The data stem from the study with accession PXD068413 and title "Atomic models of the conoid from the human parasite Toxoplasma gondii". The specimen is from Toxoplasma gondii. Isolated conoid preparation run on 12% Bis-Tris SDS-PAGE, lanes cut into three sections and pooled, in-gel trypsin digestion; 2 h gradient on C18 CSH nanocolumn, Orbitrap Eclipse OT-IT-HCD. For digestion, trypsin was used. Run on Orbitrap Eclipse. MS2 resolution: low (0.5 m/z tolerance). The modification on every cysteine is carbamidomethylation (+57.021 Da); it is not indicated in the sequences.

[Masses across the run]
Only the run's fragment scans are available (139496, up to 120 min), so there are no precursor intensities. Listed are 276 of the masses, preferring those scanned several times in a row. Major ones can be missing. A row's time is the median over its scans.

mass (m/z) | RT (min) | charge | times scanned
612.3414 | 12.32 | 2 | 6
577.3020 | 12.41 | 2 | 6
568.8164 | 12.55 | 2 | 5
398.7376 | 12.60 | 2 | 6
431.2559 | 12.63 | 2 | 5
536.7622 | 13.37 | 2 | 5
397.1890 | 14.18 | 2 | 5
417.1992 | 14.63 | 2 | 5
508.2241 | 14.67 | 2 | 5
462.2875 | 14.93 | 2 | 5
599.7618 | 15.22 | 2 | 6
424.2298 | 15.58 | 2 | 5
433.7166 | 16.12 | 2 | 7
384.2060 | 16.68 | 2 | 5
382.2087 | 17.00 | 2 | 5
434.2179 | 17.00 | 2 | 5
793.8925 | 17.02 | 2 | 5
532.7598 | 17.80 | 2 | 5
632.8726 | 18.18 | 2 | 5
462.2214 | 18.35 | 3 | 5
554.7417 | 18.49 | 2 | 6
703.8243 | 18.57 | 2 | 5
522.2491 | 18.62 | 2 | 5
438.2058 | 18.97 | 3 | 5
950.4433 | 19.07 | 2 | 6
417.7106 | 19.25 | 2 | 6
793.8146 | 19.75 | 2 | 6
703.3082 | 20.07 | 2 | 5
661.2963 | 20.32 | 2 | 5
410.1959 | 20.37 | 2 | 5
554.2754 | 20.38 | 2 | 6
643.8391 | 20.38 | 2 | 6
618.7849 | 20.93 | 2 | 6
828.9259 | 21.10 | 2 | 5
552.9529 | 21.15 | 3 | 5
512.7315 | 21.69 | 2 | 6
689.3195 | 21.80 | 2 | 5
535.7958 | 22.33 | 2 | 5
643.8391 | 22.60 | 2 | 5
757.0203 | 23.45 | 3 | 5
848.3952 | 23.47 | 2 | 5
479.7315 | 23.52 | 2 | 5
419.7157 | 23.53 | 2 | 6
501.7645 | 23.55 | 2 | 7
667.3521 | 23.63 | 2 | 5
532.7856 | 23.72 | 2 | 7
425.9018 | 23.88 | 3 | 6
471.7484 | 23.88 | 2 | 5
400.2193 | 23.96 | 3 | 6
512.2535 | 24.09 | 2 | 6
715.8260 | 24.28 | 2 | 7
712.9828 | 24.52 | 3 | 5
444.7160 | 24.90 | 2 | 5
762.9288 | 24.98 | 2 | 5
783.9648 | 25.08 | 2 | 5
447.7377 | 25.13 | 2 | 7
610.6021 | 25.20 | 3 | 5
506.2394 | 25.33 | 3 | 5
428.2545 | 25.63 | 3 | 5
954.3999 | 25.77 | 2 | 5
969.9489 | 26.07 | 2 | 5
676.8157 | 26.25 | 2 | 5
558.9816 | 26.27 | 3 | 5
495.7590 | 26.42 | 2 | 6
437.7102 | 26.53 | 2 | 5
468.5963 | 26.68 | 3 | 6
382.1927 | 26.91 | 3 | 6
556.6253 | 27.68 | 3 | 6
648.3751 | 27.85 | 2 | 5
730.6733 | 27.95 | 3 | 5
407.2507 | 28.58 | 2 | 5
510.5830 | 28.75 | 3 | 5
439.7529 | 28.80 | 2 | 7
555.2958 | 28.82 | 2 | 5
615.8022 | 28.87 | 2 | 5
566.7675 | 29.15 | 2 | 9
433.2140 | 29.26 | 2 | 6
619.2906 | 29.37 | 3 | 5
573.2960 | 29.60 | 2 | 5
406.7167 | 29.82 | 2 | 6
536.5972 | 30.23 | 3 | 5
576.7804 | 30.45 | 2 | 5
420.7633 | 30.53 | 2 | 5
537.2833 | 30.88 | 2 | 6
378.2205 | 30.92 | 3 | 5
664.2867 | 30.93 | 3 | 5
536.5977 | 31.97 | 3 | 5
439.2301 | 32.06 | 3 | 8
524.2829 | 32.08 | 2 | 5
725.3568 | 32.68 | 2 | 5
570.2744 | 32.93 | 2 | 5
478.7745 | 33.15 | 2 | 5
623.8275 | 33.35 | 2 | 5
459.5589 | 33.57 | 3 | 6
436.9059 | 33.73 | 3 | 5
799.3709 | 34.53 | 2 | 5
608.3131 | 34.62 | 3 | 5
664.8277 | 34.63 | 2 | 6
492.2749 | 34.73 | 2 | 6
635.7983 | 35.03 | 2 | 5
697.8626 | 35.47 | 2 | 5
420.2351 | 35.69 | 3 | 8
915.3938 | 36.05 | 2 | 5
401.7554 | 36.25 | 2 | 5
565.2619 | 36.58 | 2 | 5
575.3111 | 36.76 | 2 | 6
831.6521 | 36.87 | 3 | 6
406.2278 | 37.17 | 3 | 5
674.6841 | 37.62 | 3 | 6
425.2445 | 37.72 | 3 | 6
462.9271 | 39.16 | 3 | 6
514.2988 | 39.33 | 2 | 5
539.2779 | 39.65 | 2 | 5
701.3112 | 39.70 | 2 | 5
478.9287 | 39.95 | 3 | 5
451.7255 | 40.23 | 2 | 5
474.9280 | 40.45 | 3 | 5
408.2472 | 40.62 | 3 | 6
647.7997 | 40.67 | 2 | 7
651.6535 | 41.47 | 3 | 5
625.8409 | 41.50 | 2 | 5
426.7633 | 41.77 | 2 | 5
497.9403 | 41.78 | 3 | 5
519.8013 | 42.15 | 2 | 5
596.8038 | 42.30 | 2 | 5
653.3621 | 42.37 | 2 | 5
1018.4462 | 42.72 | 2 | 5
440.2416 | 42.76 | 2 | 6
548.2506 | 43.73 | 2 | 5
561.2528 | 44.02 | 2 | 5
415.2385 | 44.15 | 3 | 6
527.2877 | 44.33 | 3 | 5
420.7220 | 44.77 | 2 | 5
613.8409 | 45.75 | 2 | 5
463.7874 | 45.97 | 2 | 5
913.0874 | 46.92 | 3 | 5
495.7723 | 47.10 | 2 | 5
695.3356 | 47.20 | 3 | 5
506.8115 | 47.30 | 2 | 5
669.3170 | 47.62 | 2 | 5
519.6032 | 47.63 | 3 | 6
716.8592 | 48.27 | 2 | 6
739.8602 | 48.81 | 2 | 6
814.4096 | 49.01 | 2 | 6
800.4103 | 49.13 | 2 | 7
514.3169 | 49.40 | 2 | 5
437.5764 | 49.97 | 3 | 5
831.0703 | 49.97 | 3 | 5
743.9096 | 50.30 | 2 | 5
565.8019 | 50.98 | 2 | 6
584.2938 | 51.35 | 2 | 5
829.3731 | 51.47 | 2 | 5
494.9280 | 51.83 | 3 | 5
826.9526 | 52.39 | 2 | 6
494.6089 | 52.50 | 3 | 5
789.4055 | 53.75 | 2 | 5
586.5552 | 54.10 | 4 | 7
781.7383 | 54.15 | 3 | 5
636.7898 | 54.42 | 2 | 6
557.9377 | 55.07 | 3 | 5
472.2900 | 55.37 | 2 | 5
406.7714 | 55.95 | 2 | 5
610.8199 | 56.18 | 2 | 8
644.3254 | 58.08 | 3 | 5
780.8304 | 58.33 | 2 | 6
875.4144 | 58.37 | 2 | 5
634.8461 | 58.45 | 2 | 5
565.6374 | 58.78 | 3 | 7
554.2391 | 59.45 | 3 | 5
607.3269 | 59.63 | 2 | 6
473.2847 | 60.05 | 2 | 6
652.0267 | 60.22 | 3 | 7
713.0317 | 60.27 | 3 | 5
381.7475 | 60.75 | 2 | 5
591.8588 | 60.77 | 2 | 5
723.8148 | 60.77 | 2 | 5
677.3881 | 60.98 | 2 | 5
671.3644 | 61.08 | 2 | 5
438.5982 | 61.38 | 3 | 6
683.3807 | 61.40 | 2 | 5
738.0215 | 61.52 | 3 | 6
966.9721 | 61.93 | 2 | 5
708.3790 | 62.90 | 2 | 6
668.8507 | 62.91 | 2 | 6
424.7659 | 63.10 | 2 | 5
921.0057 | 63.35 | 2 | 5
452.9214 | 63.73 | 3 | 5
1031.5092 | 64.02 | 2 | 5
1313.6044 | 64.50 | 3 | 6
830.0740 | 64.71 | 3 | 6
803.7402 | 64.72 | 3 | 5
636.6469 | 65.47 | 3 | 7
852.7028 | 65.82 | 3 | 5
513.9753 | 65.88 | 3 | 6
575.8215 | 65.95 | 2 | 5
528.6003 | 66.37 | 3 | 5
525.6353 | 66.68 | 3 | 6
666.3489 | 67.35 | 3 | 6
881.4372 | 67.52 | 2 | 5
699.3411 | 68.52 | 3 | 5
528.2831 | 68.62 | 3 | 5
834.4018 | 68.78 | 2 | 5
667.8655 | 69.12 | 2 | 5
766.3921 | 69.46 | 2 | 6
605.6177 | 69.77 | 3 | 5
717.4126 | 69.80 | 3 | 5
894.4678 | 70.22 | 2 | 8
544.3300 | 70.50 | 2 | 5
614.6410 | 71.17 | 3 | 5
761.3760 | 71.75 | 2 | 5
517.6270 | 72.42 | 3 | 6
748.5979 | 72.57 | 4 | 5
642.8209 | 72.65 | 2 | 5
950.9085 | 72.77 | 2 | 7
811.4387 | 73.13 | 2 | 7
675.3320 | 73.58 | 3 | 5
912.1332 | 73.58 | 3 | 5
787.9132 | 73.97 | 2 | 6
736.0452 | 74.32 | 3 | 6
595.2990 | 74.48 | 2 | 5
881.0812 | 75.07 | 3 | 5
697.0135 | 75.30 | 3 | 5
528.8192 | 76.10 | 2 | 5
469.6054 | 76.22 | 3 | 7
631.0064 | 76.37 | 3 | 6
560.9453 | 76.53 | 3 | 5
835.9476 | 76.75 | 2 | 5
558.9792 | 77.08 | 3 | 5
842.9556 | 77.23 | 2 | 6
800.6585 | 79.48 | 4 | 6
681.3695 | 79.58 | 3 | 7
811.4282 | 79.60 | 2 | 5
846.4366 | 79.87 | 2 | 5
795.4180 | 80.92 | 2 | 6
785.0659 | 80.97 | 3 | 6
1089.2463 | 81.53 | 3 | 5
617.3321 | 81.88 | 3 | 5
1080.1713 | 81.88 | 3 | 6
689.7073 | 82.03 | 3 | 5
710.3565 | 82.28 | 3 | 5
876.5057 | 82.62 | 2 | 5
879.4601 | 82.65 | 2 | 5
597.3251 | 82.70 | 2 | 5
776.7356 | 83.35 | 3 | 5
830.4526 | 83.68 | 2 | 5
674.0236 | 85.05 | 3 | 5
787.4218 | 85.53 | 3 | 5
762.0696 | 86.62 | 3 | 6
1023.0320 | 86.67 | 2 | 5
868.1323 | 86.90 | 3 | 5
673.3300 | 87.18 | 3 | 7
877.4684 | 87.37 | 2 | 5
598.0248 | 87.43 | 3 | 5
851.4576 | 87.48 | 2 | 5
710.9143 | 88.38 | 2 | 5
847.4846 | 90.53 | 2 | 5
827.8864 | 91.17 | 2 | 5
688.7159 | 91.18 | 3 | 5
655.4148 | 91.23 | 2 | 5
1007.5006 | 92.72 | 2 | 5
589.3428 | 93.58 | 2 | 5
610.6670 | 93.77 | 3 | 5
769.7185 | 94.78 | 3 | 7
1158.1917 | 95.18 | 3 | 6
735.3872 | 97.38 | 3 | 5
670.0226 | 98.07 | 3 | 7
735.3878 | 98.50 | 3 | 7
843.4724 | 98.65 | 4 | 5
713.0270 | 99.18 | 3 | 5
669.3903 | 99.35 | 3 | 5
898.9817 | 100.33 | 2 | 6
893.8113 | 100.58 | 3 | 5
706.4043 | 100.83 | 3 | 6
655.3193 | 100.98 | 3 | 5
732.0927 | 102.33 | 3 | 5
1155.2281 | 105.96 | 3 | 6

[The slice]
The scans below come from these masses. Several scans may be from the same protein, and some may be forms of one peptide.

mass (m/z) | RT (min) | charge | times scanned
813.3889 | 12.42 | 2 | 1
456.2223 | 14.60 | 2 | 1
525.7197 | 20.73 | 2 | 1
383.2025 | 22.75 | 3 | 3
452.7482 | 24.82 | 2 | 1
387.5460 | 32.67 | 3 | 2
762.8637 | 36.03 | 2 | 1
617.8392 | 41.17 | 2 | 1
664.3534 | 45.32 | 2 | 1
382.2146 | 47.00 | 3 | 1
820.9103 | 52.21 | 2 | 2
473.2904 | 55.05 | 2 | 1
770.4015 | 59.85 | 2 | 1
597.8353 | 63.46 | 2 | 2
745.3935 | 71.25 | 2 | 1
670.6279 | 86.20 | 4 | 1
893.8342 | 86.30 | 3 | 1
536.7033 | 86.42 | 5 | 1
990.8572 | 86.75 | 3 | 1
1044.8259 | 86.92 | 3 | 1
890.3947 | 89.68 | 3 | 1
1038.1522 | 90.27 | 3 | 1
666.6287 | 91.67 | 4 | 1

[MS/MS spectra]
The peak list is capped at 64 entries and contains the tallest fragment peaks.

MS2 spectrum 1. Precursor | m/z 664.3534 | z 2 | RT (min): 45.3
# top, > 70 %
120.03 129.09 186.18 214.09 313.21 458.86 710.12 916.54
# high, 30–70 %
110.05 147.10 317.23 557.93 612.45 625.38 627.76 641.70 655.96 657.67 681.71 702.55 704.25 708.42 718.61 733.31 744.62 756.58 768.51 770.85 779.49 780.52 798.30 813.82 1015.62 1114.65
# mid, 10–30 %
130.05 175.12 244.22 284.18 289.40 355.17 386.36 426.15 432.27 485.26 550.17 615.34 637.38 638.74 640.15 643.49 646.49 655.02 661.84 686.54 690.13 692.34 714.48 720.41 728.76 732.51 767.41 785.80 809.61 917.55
Likeliest peptide: NVVVHAFEN(+0.98)GLK - 98%
Peak annotations: 110.05: imm. H, 120.03: imm. F, 129.09: y1-H2O, 147.10: y1, 186.18: a2, 214.09: b2, 313.21: b3, 317.23: y3, 432.27: y4, 458.86: y8++, 557.93: y10++, 708.42: y6, 767.41: b7, 779.49: y7, 916.54: y8, 917.55: y8 iso1, 1015.62: y9, 1114.65: y10

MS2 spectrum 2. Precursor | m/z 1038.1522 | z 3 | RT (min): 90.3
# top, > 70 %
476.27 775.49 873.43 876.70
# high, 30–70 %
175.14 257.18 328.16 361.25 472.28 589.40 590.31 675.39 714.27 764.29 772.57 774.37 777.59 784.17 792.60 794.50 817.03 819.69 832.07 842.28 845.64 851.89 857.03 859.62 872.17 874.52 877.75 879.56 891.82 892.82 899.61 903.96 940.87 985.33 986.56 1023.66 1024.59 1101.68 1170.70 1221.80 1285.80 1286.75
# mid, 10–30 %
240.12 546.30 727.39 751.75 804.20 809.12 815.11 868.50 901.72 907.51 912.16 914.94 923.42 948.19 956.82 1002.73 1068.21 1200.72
Likeliest peptide: AANAPTEAM(+15.99)EVVLGNNTQDM(+15.99)FTWIDSVR - 99%
Peak annotations: 175.14: y1, 240.12: b3-NH3, 257.18: b3, 328.16: b4, 361.25: y3, 476.27: y4, 589.40: y5, 775.49: y6, 815.11: y13++, 872.17: y14++, 873.43: b9, 874.52: b9 iso1, 948.19: y16-H2O++, 956.82: y16++, 1023.66: y8, 1024.59: y8 iso1, 1101.68: b11, 1170.70: y9, 1200.72: b12

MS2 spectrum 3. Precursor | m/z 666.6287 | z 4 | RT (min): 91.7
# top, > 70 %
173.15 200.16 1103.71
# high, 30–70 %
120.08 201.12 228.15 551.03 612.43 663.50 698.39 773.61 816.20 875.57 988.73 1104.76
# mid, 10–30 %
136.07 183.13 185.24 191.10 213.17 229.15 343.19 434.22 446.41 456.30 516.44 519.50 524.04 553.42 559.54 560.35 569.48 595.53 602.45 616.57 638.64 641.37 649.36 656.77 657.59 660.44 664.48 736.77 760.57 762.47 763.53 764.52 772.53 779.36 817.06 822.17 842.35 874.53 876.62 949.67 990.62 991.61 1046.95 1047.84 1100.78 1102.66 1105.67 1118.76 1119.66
Likeliest peptide: SIQQDPQAIKELLVSQIMQIKPR - 90%
Peak annotations: 173.15: a2, 183.13: b2-H2O, 551.03: y9++, 641.37: y5, 656.77: y11++, 698.39: y18+++, 736.77: y19+++, 772.53: y6, 779.36: b7-H2O or y20+++, 842.35: y14++, 1046.95: y18++, 1100.78: y9

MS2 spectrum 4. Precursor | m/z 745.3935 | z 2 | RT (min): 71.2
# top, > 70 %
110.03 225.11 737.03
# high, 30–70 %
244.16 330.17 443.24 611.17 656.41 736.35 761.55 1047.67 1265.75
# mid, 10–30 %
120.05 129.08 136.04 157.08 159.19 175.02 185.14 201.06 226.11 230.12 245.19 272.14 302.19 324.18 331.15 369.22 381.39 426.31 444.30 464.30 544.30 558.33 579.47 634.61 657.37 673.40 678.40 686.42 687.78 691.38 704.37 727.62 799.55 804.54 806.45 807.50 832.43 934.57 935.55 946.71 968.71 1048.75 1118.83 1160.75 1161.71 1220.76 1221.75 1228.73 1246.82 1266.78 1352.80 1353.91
Likeliest peptide: HSFATFLQNLSPK - 99%
Peak annotations: 120.05: imm. F, 129.08: y1-H2O, 225.11: b2, 244.16: y2, 426.31: y4-H2O, 443.24: b4, 444.30: y4, 544.30: b5, 558.33: y5, 673.40: b6-H2O, 686.42: y6, 691.38: b6, 736.35: p-H2O++, 799.55: y7, 804.54: b7, 946.71: y8, 1047.67: y9, 1048.75: y9 iso1, 1228.73: b11-H2O, 1265.75: y11, 1266.78: y11 iso1, 1352.80: y12, 1353.91: y12 iso1

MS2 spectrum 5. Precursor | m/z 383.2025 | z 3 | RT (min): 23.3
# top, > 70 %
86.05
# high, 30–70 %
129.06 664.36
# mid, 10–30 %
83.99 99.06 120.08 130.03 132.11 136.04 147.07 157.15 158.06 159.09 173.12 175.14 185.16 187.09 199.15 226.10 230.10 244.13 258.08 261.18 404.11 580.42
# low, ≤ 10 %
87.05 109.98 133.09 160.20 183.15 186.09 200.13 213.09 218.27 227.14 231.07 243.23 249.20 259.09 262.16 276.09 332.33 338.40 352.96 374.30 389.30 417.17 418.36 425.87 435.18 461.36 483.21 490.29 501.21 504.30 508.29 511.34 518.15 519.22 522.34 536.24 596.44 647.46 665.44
Likeliest peptide: LLAWCDKNK - 99%
Peak annotations: 86.05: imm. L/I, 129.06: y1-H2O, 147.07: y1, 159.09: imm. W, 199.15: a2, 261.18: y2, 389.30: y3, 425.87: y6++, 461.36: y7++, 504.30: y4, 664.36: y5, 665.44: y5 iso1

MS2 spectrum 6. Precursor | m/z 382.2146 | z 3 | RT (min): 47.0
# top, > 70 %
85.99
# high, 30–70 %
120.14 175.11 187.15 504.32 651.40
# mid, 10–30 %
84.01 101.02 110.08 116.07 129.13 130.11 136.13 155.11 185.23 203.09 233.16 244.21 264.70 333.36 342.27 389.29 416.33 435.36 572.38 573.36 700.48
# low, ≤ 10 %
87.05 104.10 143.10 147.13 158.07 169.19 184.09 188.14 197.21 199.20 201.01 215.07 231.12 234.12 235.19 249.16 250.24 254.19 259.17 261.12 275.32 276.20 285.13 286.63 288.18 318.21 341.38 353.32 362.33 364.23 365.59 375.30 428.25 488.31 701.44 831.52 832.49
Likeliest peptide: TLVMQHFLR - 99%
Peak annotations: 85.99: imm. L/I, 104.10: imm. M, 110.08: imm. H, 120.14: imm. F, 175.11: y1, 187.15: a2, 197.21: b2-H2O, 286.63: y4++, 288.18: y2, 416.33: y6++, 435.36: y3, 572.38: y4, 700.48: y5, 701.44: y5 iso1, 831.52: y6

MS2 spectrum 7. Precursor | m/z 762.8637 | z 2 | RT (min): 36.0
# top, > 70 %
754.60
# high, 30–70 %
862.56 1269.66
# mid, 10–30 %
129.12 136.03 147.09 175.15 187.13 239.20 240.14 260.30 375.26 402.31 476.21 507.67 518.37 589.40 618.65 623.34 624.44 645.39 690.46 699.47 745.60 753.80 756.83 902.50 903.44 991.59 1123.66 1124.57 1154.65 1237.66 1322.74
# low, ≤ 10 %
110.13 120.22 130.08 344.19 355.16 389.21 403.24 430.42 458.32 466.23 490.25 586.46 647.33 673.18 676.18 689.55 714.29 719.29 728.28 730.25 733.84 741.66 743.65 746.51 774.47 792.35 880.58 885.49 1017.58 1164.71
Likeliest peptide: FGRFDQEGADNLR - 99%
Peak annotations: 175.15: y1, 187.13: b2-H2O, 344.19: b3-NH3, 402.31: y3, 403.24: y3 iso1, 490.25: b4-H2O, 623.34: b5, 645.39: y6, 689.55: y12++, 753.80: p-H2O++, 774.47: y7, 862.56: b7-H2O, 880.58: b7, 885.49: y8-NH3, 902.50: y8, 903.44: y8 iso1, 1017.58: y9, 1123.66: b10, 1124.57: b10 iso1, 1164.71: y10, 1237.66: b11

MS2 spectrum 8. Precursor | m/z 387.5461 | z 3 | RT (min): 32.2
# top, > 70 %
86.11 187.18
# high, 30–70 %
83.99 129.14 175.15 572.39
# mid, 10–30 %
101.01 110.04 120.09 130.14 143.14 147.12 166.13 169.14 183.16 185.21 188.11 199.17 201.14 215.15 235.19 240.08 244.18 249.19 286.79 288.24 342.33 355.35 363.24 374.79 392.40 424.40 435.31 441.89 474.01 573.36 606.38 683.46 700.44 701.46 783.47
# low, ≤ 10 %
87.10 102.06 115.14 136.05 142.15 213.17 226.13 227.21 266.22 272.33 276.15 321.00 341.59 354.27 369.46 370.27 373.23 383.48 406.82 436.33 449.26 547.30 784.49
Compared with scan 6, this peptide measures about 15.99 Da heavier. The peaks in common include that scan's y1, y2, y3, y4, y4++ and y5. Shifted by that mass, divided by the ion's charge: scan 6's y6++ to 424.40.
Likeliest peptide: TLVM(+15.99)QHFLR - 99%
Peak annotations: 86.11: imm. L/I, 110.04: imm. H, 120.09: imm. F, 175.15: y1, 187.18: a2, 215.15: b2, 286.79: y4++, 288.24: y2, 424.40: y6++, 435.31: y3, 436.33: y3 iso1, 474.01: y7++, 572.39: y4, 700.44: y5, 701.46: y5 iso1

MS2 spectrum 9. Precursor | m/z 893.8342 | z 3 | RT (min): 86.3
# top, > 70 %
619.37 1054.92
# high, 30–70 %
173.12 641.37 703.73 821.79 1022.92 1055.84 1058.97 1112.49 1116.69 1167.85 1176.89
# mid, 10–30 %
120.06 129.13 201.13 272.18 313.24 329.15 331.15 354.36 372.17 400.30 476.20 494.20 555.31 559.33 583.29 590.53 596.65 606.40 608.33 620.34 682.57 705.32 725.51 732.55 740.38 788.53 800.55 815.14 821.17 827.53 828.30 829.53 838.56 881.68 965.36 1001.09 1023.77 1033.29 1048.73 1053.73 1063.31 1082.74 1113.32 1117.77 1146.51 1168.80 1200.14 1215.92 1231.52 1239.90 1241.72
Against scan 3, the neutral mass is about 16.00 Da heavier. Recurring here: that scan's y5. Moved by the same mass, divided by the ion's charge: that scan's y6 to 788.53, y9 to 1116.69, y18++ to 1054.92, y18+++ to 703.73.
Likeliest peptide: SIQQDPQAIKELLVSQIM(+15.99)QIKPR - 99%
Peak annotations: 173.12: a2, 201.13: b2, 272.18: y2, 329.15: b3, 400.30: y3, 555.31: b10++ or b5-NH3, 608.33: y10++, 641.37: y5, 703.73: y18+++, 788.53: y6, 1054.92: y18++, 1112.49: y19++, 1116.69: y9, 1117.77: y9 iso1

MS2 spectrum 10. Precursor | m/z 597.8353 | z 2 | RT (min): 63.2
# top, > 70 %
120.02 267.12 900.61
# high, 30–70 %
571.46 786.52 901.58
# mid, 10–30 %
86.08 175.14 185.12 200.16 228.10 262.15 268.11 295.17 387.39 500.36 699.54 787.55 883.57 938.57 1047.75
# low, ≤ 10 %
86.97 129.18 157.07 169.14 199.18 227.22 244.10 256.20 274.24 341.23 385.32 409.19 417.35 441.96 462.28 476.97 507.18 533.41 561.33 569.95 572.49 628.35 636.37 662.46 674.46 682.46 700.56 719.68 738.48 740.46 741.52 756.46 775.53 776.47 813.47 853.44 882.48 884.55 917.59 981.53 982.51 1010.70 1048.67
Likeliest peptide: FFNSQALIVR - 99%
Peak annotations: 86.08: imm. L/I, 157.07: y1-H2O, 175.14: y1, 256.20: y2-H2O, 267.12: a2, 274.24: y2, 295.17: b2, 387.39: y3, 409.19: b3, 500.36: y4, 571.46: y5, 572.49: y5 iso1, 682.46: y6-NH3, 699.54: y6, 700.56: y6 iso1, 786.52: y7, 787.55: y7 iso1, 882.48: y8-H2O, 883.57: y8-NH3, 884.55: y8-NH3 iso1, 900.61: y8, 901.58: y8 iso1, 1047.75: y9, 1048.67: y9 iso1

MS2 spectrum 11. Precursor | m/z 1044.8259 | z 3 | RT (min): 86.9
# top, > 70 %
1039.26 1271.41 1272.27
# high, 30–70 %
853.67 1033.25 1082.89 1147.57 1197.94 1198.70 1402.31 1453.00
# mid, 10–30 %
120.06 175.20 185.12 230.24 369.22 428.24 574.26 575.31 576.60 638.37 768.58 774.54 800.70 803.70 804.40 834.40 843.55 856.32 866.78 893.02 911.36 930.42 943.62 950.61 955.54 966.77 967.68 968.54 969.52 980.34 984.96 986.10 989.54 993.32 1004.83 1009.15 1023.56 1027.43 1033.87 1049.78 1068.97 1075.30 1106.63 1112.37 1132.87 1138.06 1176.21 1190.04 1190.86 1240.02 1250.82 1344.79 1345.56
Likeliest peptide: QTTNFFTETELDEFYNGENVDRIPPR - 99%
Peak annotations: 120.06: imm. F, 175.20: y1, 185.12: y3++, 230.24: b2, 369.22: y3, 428.24: b4-NH3, 574.26: b5-H2O, 575.31: b5-NH3, 638.37: y5, 834.40: y7-H2O, 843.55: b14-H2O++, 853.67: y14++, 911.36: y15++, 967.68: y16++, 969.52: b8, 1039.26: p-H2O+++, 1082.89: y18++, 1197.94: y20++, 1271.41: y21++, 1344.79: y22++

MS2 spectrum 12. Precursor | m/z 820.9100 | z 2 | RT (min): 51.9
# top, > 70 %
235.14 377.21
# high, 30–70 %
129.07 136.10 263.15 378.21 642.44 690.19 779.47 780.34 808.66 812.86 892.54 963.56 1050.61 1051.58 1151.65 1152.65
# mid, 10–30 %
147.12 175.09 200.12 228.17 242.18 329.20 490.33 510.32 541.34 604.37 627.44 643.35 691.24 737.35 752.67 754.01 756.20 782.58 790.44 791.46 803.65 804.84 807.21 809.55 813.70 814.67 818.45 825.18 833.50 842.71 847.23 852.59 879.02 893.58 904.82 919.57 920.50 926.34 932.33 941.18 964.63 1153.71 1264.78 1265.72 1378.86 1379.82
Likeliest peptide: YVNLTSAIHTYCAK - 99%
Peak annotations: 129.07: y1-H2O, 147.12: y1, 200.12: y2-H2O, 235.14: a2, 263.15: b2, 377.21: b3, 490.33: b4, 541.34: y4, 642.44: y5, 690.19: y12++, 779.47: y6, 780.34: y6 iso1, 812.86: p-NH3++, 892.54: y7, 893.58: y7 iso1, 963.56: y8, 964.63: y8 iso1, 1050.61: y9, 1051.58: y9 iso1, 1151.65: y10, 1152.65: y10 iso1, 1264.78: y11, 1265.72: y11 iso1, 1378.86: y12, 1379.82: y12 iso1

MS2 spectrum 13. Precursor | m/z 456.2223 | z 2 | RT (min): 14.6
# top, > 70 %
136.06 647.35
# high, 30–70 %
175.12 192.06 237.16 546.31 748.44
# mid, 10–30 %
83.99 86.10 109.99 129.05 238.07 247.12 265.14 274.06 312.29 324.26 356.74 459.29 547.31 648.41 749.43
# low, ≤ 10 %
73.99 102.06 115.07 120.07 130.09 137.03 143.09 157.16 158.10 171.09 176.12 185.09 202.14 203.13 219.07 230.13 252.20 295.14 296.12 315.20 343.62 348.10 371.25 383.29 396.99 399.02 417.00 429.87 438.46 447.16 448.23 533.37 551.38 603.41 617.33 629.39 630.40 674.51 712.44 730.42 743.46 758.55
Likeliest peptide: YTTSFHR - 99%
Peak annotations: 109.99: imm. H, 120.07: imm. F, 157.16: y1-H2O, 158.10: y1-NH3, 175.12: y1, 237.16: a2, 247.12: b2-H2O, 265.14: b2, 295.14: y2-NH3, 312.29: y2, 324.26: y5++, 348.10: b3-H2O, 459.29: y3, 546.31: y4, 547.31: y4 iso1, 629.39: y5-H2O, 630.40: y5-NH3, 647.35: y5, 648.41: y5 iso1, 730.42: y6-H2O, 748.44: y6, 749.43: y6 iso1

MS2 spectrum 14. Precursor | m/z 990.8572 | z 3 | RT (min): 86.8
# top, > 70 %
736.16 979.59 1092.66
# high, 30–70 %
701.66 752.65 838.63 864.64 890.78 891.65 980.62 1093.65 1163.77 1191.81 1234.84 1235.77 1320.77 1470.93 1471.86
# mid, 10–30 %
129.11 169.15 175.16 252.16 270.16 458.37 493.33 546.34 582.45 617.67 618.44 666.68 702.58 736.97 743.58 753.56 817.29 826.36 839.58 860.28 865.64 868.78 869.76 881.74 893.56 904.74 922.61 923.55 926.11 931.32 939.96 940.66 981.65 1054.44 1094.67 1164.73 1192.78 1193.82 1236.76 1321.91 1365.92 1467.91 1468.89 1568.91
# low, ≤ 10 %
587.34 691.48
Likeliest peptide: IKEVRPDPLDAPATFEVLDYNEGILR - 99%
Peak annotations: 175.16: y1, 458.37: y4, 582.45: b10++, 587.34: y5, 666.68: b12++, 701.66: y6, 743.58: b14-H2O++, 752.65: b14++, 817.29: b15-H2O++, 826.36: b15++, 838.63: b7, 839.58: b7 iso1, 860.28: y15-H2O++, 864.64: y7, 865.64: y7 iso1, 881.74: b16-H2O++, 890.78: b16++, 904.74: y16++, 931.32: b17-H2O++, 939.96: b17++, 979.59: y8, 980.62: y8 iso1, 1054.44: b19++, 1092.66: y9, 1093.65: y9 iso1, 1163.77: b10, 1164.73: b10 iso1, 1191.81: y10, 1234.84: b11, 1235.77: b11 iso1, 1320.77: y11, 1321.91: y11 iso1, 1467.91: y12, 1468.89: y12 iso1, 1568.91: y13

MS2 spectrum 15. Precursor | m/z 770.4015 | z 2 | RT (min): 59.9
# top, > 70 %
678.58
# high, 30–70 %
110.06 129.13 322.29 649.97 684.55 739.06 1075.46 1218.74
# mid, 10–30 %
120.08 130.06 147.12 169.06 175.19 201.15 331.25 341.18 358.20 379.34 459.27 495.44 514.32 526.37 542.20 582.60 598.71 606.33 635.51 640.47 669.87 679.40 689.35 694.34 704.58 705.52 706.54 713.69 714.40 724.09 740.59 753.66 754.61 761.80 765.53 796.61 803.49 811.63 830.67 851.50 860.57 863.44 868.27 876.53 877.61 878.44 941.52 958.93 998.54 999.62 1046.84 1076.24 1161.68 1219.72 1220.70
Likeliest peptide: LAHGYFSSAAGFALK - 99%
Peak annotations: 110.06: imm. H, 120.08: imm. F, 129.13: y1-H2O, 147.12: y1, 322.29: b3, 331.25: y3, 379.34: b4, 514.32: a5, 542.20: b5, 606.33: y6, 678.58: y13++, 689.35: b6, 851.50: y9, 863.44: b8, 998.54: y10, 1161.68: y11, 1218.74: y12, 1219.72: y12 iso1

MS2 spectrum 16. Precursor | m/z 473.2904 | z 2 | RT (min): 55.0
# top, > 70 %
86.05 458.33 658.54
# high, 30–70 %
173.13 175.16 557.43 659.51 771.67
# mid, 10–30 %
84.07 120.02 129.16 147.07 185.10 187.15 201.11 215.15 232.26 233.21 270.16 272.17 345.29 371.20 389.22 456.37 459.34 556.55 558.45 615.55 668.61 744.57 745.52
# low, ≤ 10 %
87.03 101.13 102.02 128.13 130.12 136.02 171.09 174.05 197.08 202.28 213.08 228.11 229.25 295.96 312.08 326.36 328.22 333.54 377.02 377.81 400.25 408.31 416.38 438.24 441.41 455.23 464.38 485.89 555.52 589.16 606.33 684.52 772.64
Likeliest peptide: SSLTVILGR - 99%
Peak annotations: 86.05: imm. L/I, 147.07: a2, 175.16: y1 or b2, 215.15: y2-NH3, 232.26: y2, 270.16: b3-H2O, 328.22: y3-NH3, 345.29: y3, 371.20: b4-H2O, 389.22: b4, 458.33: y4, 459.34: y4 iso1, 464.38: p-H2O++, 557.43: y5, 558.45: y5 iso1, 658.54: y6, 659.51: y6 iso1, 771.67: y7, 772.64: y7 iso1

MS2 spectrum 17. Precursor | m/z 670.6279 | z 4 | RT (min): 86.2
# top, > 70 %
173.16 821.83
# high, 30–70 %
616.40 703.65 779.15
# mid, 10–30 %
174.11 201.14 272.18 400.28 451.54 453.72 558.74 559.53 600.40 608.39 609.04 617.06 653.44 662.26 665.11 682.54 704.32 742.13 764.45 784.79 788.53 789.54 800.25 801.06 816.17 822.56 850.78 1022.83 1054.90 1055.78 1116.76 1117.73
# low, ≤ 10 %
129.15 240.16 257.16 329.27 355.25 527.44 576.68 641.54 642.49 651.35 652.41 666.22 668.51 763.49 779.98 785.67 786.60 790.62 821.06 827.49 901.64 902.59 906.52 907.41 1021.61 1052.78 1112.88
Same neutral mass as scan 9, at another charge and at about the same time. The peaks in common include scan 9's y2, y3, y5, y6, y9, y10++, y18++ and y18+++.
Likeliest peptide: SIQQDPQAIKELLVSQIM(+15.99)QIKPR - 99%
Peak annotations: 173.16: a2, 201.14: b2, 257.16: y4++, 272.18: y2, 329.27: b3, 400.28: y3, 451.54: y7++, 608.39: y10++, 641.54: y5, 651.35: b6-H2O, 652.41: b6-NH3, 665.11: y11++, 703.65: y18+++, 742.13: y19+++, 784.79: y20+++, 788.53: y6, 827.49: y21+++, 901.64: y7, 906.52: y15++, 1054.90: y18++, 1116.76: y9, 1117.73: y9 iso1

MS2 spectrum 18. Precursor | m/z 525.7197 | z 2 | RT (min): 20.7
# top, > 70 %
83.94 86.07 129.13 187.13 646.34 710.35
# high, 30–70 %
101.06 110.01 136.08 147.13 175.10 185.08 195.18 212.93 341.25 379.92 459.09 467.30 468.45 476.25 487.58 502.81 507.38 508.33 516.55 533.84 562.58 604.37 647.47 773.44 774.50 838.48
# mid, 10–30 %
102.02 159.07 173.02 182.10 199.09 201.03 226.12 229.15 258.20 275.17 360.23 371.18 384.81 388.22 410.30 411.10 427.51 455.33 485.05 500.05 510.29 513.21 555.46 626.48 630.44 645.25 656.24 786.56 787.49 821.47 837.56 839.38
Likeliest peptide: DPQSM(+15.99)WDR - 80%; else other - 20%
Peak annotations: 159.07: imm. W, 175.10: y1, 185.08: a2, 195.18: b2-H2O, 212.93: b2, 341.25: b3, 410.30: b4-H2O, 468.45: y7++, 476.25: y3, 516.55: p-H2O++, 710.35: y5, 838.48: y6, 839.38: y6 iso1

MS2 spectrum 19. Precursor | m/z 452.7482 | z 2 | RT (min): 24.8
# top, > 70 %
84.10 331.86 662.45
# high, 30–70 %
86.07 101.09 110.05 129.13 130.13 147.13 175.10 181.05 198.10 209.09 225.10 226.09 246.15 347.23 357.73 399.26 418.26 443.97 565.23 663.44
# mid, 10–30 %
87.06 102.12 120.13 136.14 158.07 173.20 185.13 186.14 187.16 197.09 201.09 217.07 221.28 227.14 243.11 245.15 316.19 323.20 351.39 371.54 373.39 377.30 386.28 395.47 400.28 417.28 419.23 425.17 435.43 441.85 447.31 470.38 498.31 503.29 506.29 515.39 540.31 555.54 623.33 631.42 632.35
Likeliest peptide: QNPFATVK - 99%
Peak annotations: 101.09: a1, 120.13: imm. F, 129.13: y1-H2O, 147.13: y1, 225.10: b2-H2O, 243.11: b2, 246.15: y2, 331.86: y6++, 347.23: y3, 418.26: y4, 419.23: y4 iso1, 443.97: p-H2O++, 540.31: b5-H2O, 565.23: y5, 662.45: y6, 663.44: y6 iso1

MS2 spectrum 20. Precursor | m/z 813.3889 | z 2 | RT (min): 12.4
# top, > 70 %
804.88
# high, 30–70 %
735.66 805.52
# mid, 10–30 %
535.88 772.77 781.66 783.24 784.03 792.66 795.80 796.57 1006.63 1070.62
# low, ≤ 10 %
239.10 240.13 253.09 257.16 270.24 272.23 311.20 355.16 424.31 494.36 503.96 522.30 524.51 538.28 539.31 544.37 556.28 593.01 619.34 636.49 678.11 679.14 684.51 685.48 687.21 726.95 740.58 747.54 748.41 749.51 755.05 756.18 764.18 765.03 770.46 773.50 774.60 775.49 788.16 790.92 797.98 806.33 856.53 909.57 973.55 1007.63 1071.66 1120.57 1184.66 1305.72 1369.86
Likeliest peptide: QQANNPPKEAEM(+15.99)PR - 99%
Peak annotations: 239.10: b2-H2O, 240.13: b2-NH3, 257.16: b2, 272.23: y2, 311.20: b3-NH3, 424.31: b4-H2O, 535.88: y9++, 538.28: b5-H2O, 539.31: b5-NH3, 556.28: b5, 593.01: y10++, 619.34: y5, 685.48: y12++, 748.41: y6, 804.88: p-H2O++, 973.55: y8, 1070.62: y9, 1071.66: y9 iso1, 1184.66: y10, 1369.86: y12

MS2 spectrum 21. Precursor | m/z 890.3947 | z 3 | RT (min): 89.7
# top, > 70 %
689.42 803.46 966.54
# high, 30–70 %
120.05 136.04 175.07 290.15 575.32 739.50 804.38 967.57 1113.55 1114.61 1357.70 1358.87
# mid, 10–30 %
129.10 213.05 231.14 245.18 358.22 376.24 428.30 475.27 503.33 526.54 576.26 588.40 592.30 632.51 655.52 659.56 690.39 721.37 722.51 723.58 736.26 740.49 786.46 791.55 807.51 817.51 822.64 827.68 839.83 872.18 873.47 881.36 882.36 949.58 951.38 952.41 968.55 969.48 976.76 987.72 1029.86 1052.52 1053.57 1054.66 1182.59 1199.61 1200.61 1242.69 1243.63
Against scan 11, the neutral mass is about 463.29 Da lighter. Shared peaks include scan 11's b8 and y1. Moved by the same mass, divided by the ion's charge: scan 11's y16++ to 736.26 (y12++ here).
Likeliest peptide: QTTNFFTETELDEFYNGENVDR - 99%
Peak annotations: 120.05: imm. F, 136.04: imm. Y, 175.07: y1, 290.15: y2, 428.30: b4-NH3, 503.33: y4, 575.32: b5-NH3, 576.26: b5-NH3 iso1, 592.30: b5, 632.51: y5, 689.42: y6, 690.39: y6 iso1, 721.37: b6-H2O, 736.26: y12++, 739.50: b6, 740.49: b6 iso1, 786.46: y7-NH3, 791.55: y13-H2O++, 803.46: y7, 966.54: y8, 967.57: y8 iso1, 969.48: b8, 1052.52: b9-H2O, 1113.55: y9, 1114.61: y9 iso1, 1182.59: b10-NH3, 1199.61: b10, 1242.69: y10, 1243.63: y10 iso1, 1357.70: y11, 1358.87: y11 iso1

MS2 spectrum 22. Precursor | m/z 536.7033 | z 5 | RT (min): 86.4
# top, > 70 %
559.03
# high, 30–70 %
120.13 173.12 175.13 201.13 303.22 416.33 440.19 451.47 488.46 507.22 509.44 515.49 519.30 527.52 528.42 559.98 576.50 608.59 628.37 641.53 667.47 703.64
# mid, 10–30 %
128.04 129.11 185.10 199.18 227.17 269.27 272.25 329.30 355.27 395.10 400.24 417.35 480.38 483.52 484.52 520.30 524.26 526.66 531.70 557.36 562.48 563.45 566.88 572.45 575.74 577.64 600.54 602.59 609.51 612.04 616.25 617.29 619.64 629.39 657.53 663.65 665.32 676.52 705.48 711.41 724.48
The same neutral mass as scan 9, at another charge and at about the same time. Shared peaks include that scan's b2, b3, y2, y3, y5, y10++ and y18+++.
Likeliest peptide: SIQQDPQAIKELLVSQIM(+15.99)QIKPR - 99%
Peak annotations: 173.12: a2, 175.13: y1, 201.13: b2, 272.25: y2, 329.30: b3, 400.24: y3, 515.49: y8++, 559.03: y9++, 572.45: b5, 608.59: y10++, 641.53: y5, 676.52: b12++, 703.64: y18+++

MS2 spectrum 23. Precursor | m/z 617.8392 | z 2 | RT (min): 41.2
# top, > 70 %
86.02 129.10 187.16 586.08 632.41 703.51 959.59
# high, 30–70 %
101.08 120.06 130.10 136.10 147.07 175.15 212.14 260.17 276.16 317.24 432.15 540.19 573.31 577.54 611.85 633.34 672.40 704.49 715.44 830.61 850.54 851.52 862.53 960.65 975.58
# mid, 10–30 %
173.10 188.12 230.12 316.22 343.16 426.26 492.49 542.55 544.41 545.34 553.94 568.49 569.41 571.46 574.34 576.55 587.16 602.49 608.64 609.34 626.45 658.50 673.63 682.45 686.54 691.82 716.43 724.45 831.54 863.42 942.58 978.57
Likeliest peptide: M(+15.99)KEDLTQLIK - 99%
Peak annotations: 86.02: imm. L/I, 120.06: a1, 129.10: y1-H2O, 147.07: y1, 260.17: y2, 276.16: b2, 544.41: y9++, 602.49: y5, 715.44: y6, 830.61: y7, 831.54: y7 iso1, 862.53: b7, 863.42: b7 iso1, 942.58: y8-NH3, 959.59: y8, 960.65: y8 iso1, 975.58: b8

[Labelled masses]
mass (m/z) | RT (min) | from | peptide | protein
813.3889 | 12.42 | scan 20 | QQANNPPKEAEM(+15.99)PR | Rhoptry neck protein RON3 (A0A7J6JZ28)
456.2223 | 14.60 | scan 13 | YTTSFHR | Rhoptry neck protein RON3 (A0A7J6JZ28)
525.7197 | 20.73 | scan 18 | DPQSM(+15.99)WDR (uncertain) | Rhoptry neck protein RON3 (A0A7J6JZ28), if the peptide is right
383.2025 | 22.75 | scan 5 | LLAWCDKNK | Rhoptry neck protein RON3 (A0A7J6JZ28)
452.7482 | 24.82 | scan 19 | QNPFATVK | Rhoptry neck protein RON3 (A0A7J6JZ28)
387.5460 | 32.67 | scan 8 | TLVM(+15.99)QHFLR | Rhoptry neck protein RON3 (A0A7J6JZ28)
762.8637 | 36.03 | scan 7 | FGRFDQEGADNLR | Rhoptry neck protein RON3 (A0A7J6JZ28)
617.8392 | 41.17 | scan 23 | M(+15.99)KEDLTQLIK | Rhoptry neck protein RON3 (A0A7J6JZ28)
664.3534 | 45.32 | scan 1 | NVVVHAFEN(+0.98)GLK | Rhoptry neck protein RON3 (A0A7J6JZ28)
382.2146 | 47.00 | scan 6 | TLVMQHFLR | Rhoptry neck protein RON3 (A0A7J6JZ28)
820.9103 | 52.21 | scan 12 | YVNLTSAIHTYCAK | Rhoptry neck protein RON3 (A0A7J6JZ28)
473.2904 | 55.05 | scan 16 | SSLTVILGR | Rhoptry neck protein RON3 (A0A7J6JZ28)
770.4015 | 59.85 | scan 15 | LAHGYFSSAAGFALK | Rhoptry neck protein RON3 (A0A7J6JZ28)
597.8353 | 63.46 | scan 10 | FFNSQALIVR | Rhoptry neck protein RON3 (A0A7J6JZ28)
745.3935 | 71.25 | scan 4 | HSFATFLQNLSPK | Rhoptry neck protein RON3 (A0A7J6JZ28)
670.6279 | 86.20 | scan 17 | SIQQDPQAIKELLVSQIM(+15.99)QIKPR | Rhoptry neck protein RON3 (A0A7J6JZ28)
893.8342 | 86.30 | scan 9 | SIQQDPQAIKELLVSQIM(+15.99)QIKPR | Rhoptry neck protein RON3 (A0A7J6JZ28)
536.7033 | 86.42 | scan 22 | SIQQDPQAIKELLVSQIM(+15.99)QIKPR | Rhoptry neck protein RON3 (A0A7J6JZ28)
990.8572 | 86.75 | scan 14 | IKEVRPDPLDAPATFEVLDYNEGILR | Rhoptry neck protein RON3 (A0A7J6JZ28)
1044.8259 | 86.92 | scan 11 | QTTNFFTETELDEFYNGENVDRIPPR | Rhoptry neck protein RON3 (A0A7J6JZ28)
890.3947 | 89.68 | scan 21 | QTTNFFTETELDEFYNGENVDR | Rhoptry neck protein RON3 (A0A7J6JZ28)
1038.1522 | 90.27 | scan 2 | AANAPTEAM(+15.99)EVVLGNNTQDM(+15.99)FTWIDSVR | Rhoptry neck protein RON3 (A0A7J6JZ28)
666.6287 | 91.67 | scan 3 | SIQQDPQAIKELLVSQIMQIKPR | Rhoptry neck protein RON3 (A0A7J6JZ28)

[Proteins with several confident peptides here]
- Scans 1, 2, 3, 4, 5, 6, 7, 8, 9, 10, 11, 12, 13, 14, 15, 16, 17, 19, 20, 21, 22 and 23: 18 peptides of Rhoptry neck protein RON3 (TGRH88_043710, A0A7J6JZ28). These scans cover residues 184-241, 425-464, 467-475, 555-568, 583-597, 628-646, 779-791, 814-839, 863-885, 901-920 and 1004-1012 of its 1958 residues. Scan 18 may belong here too.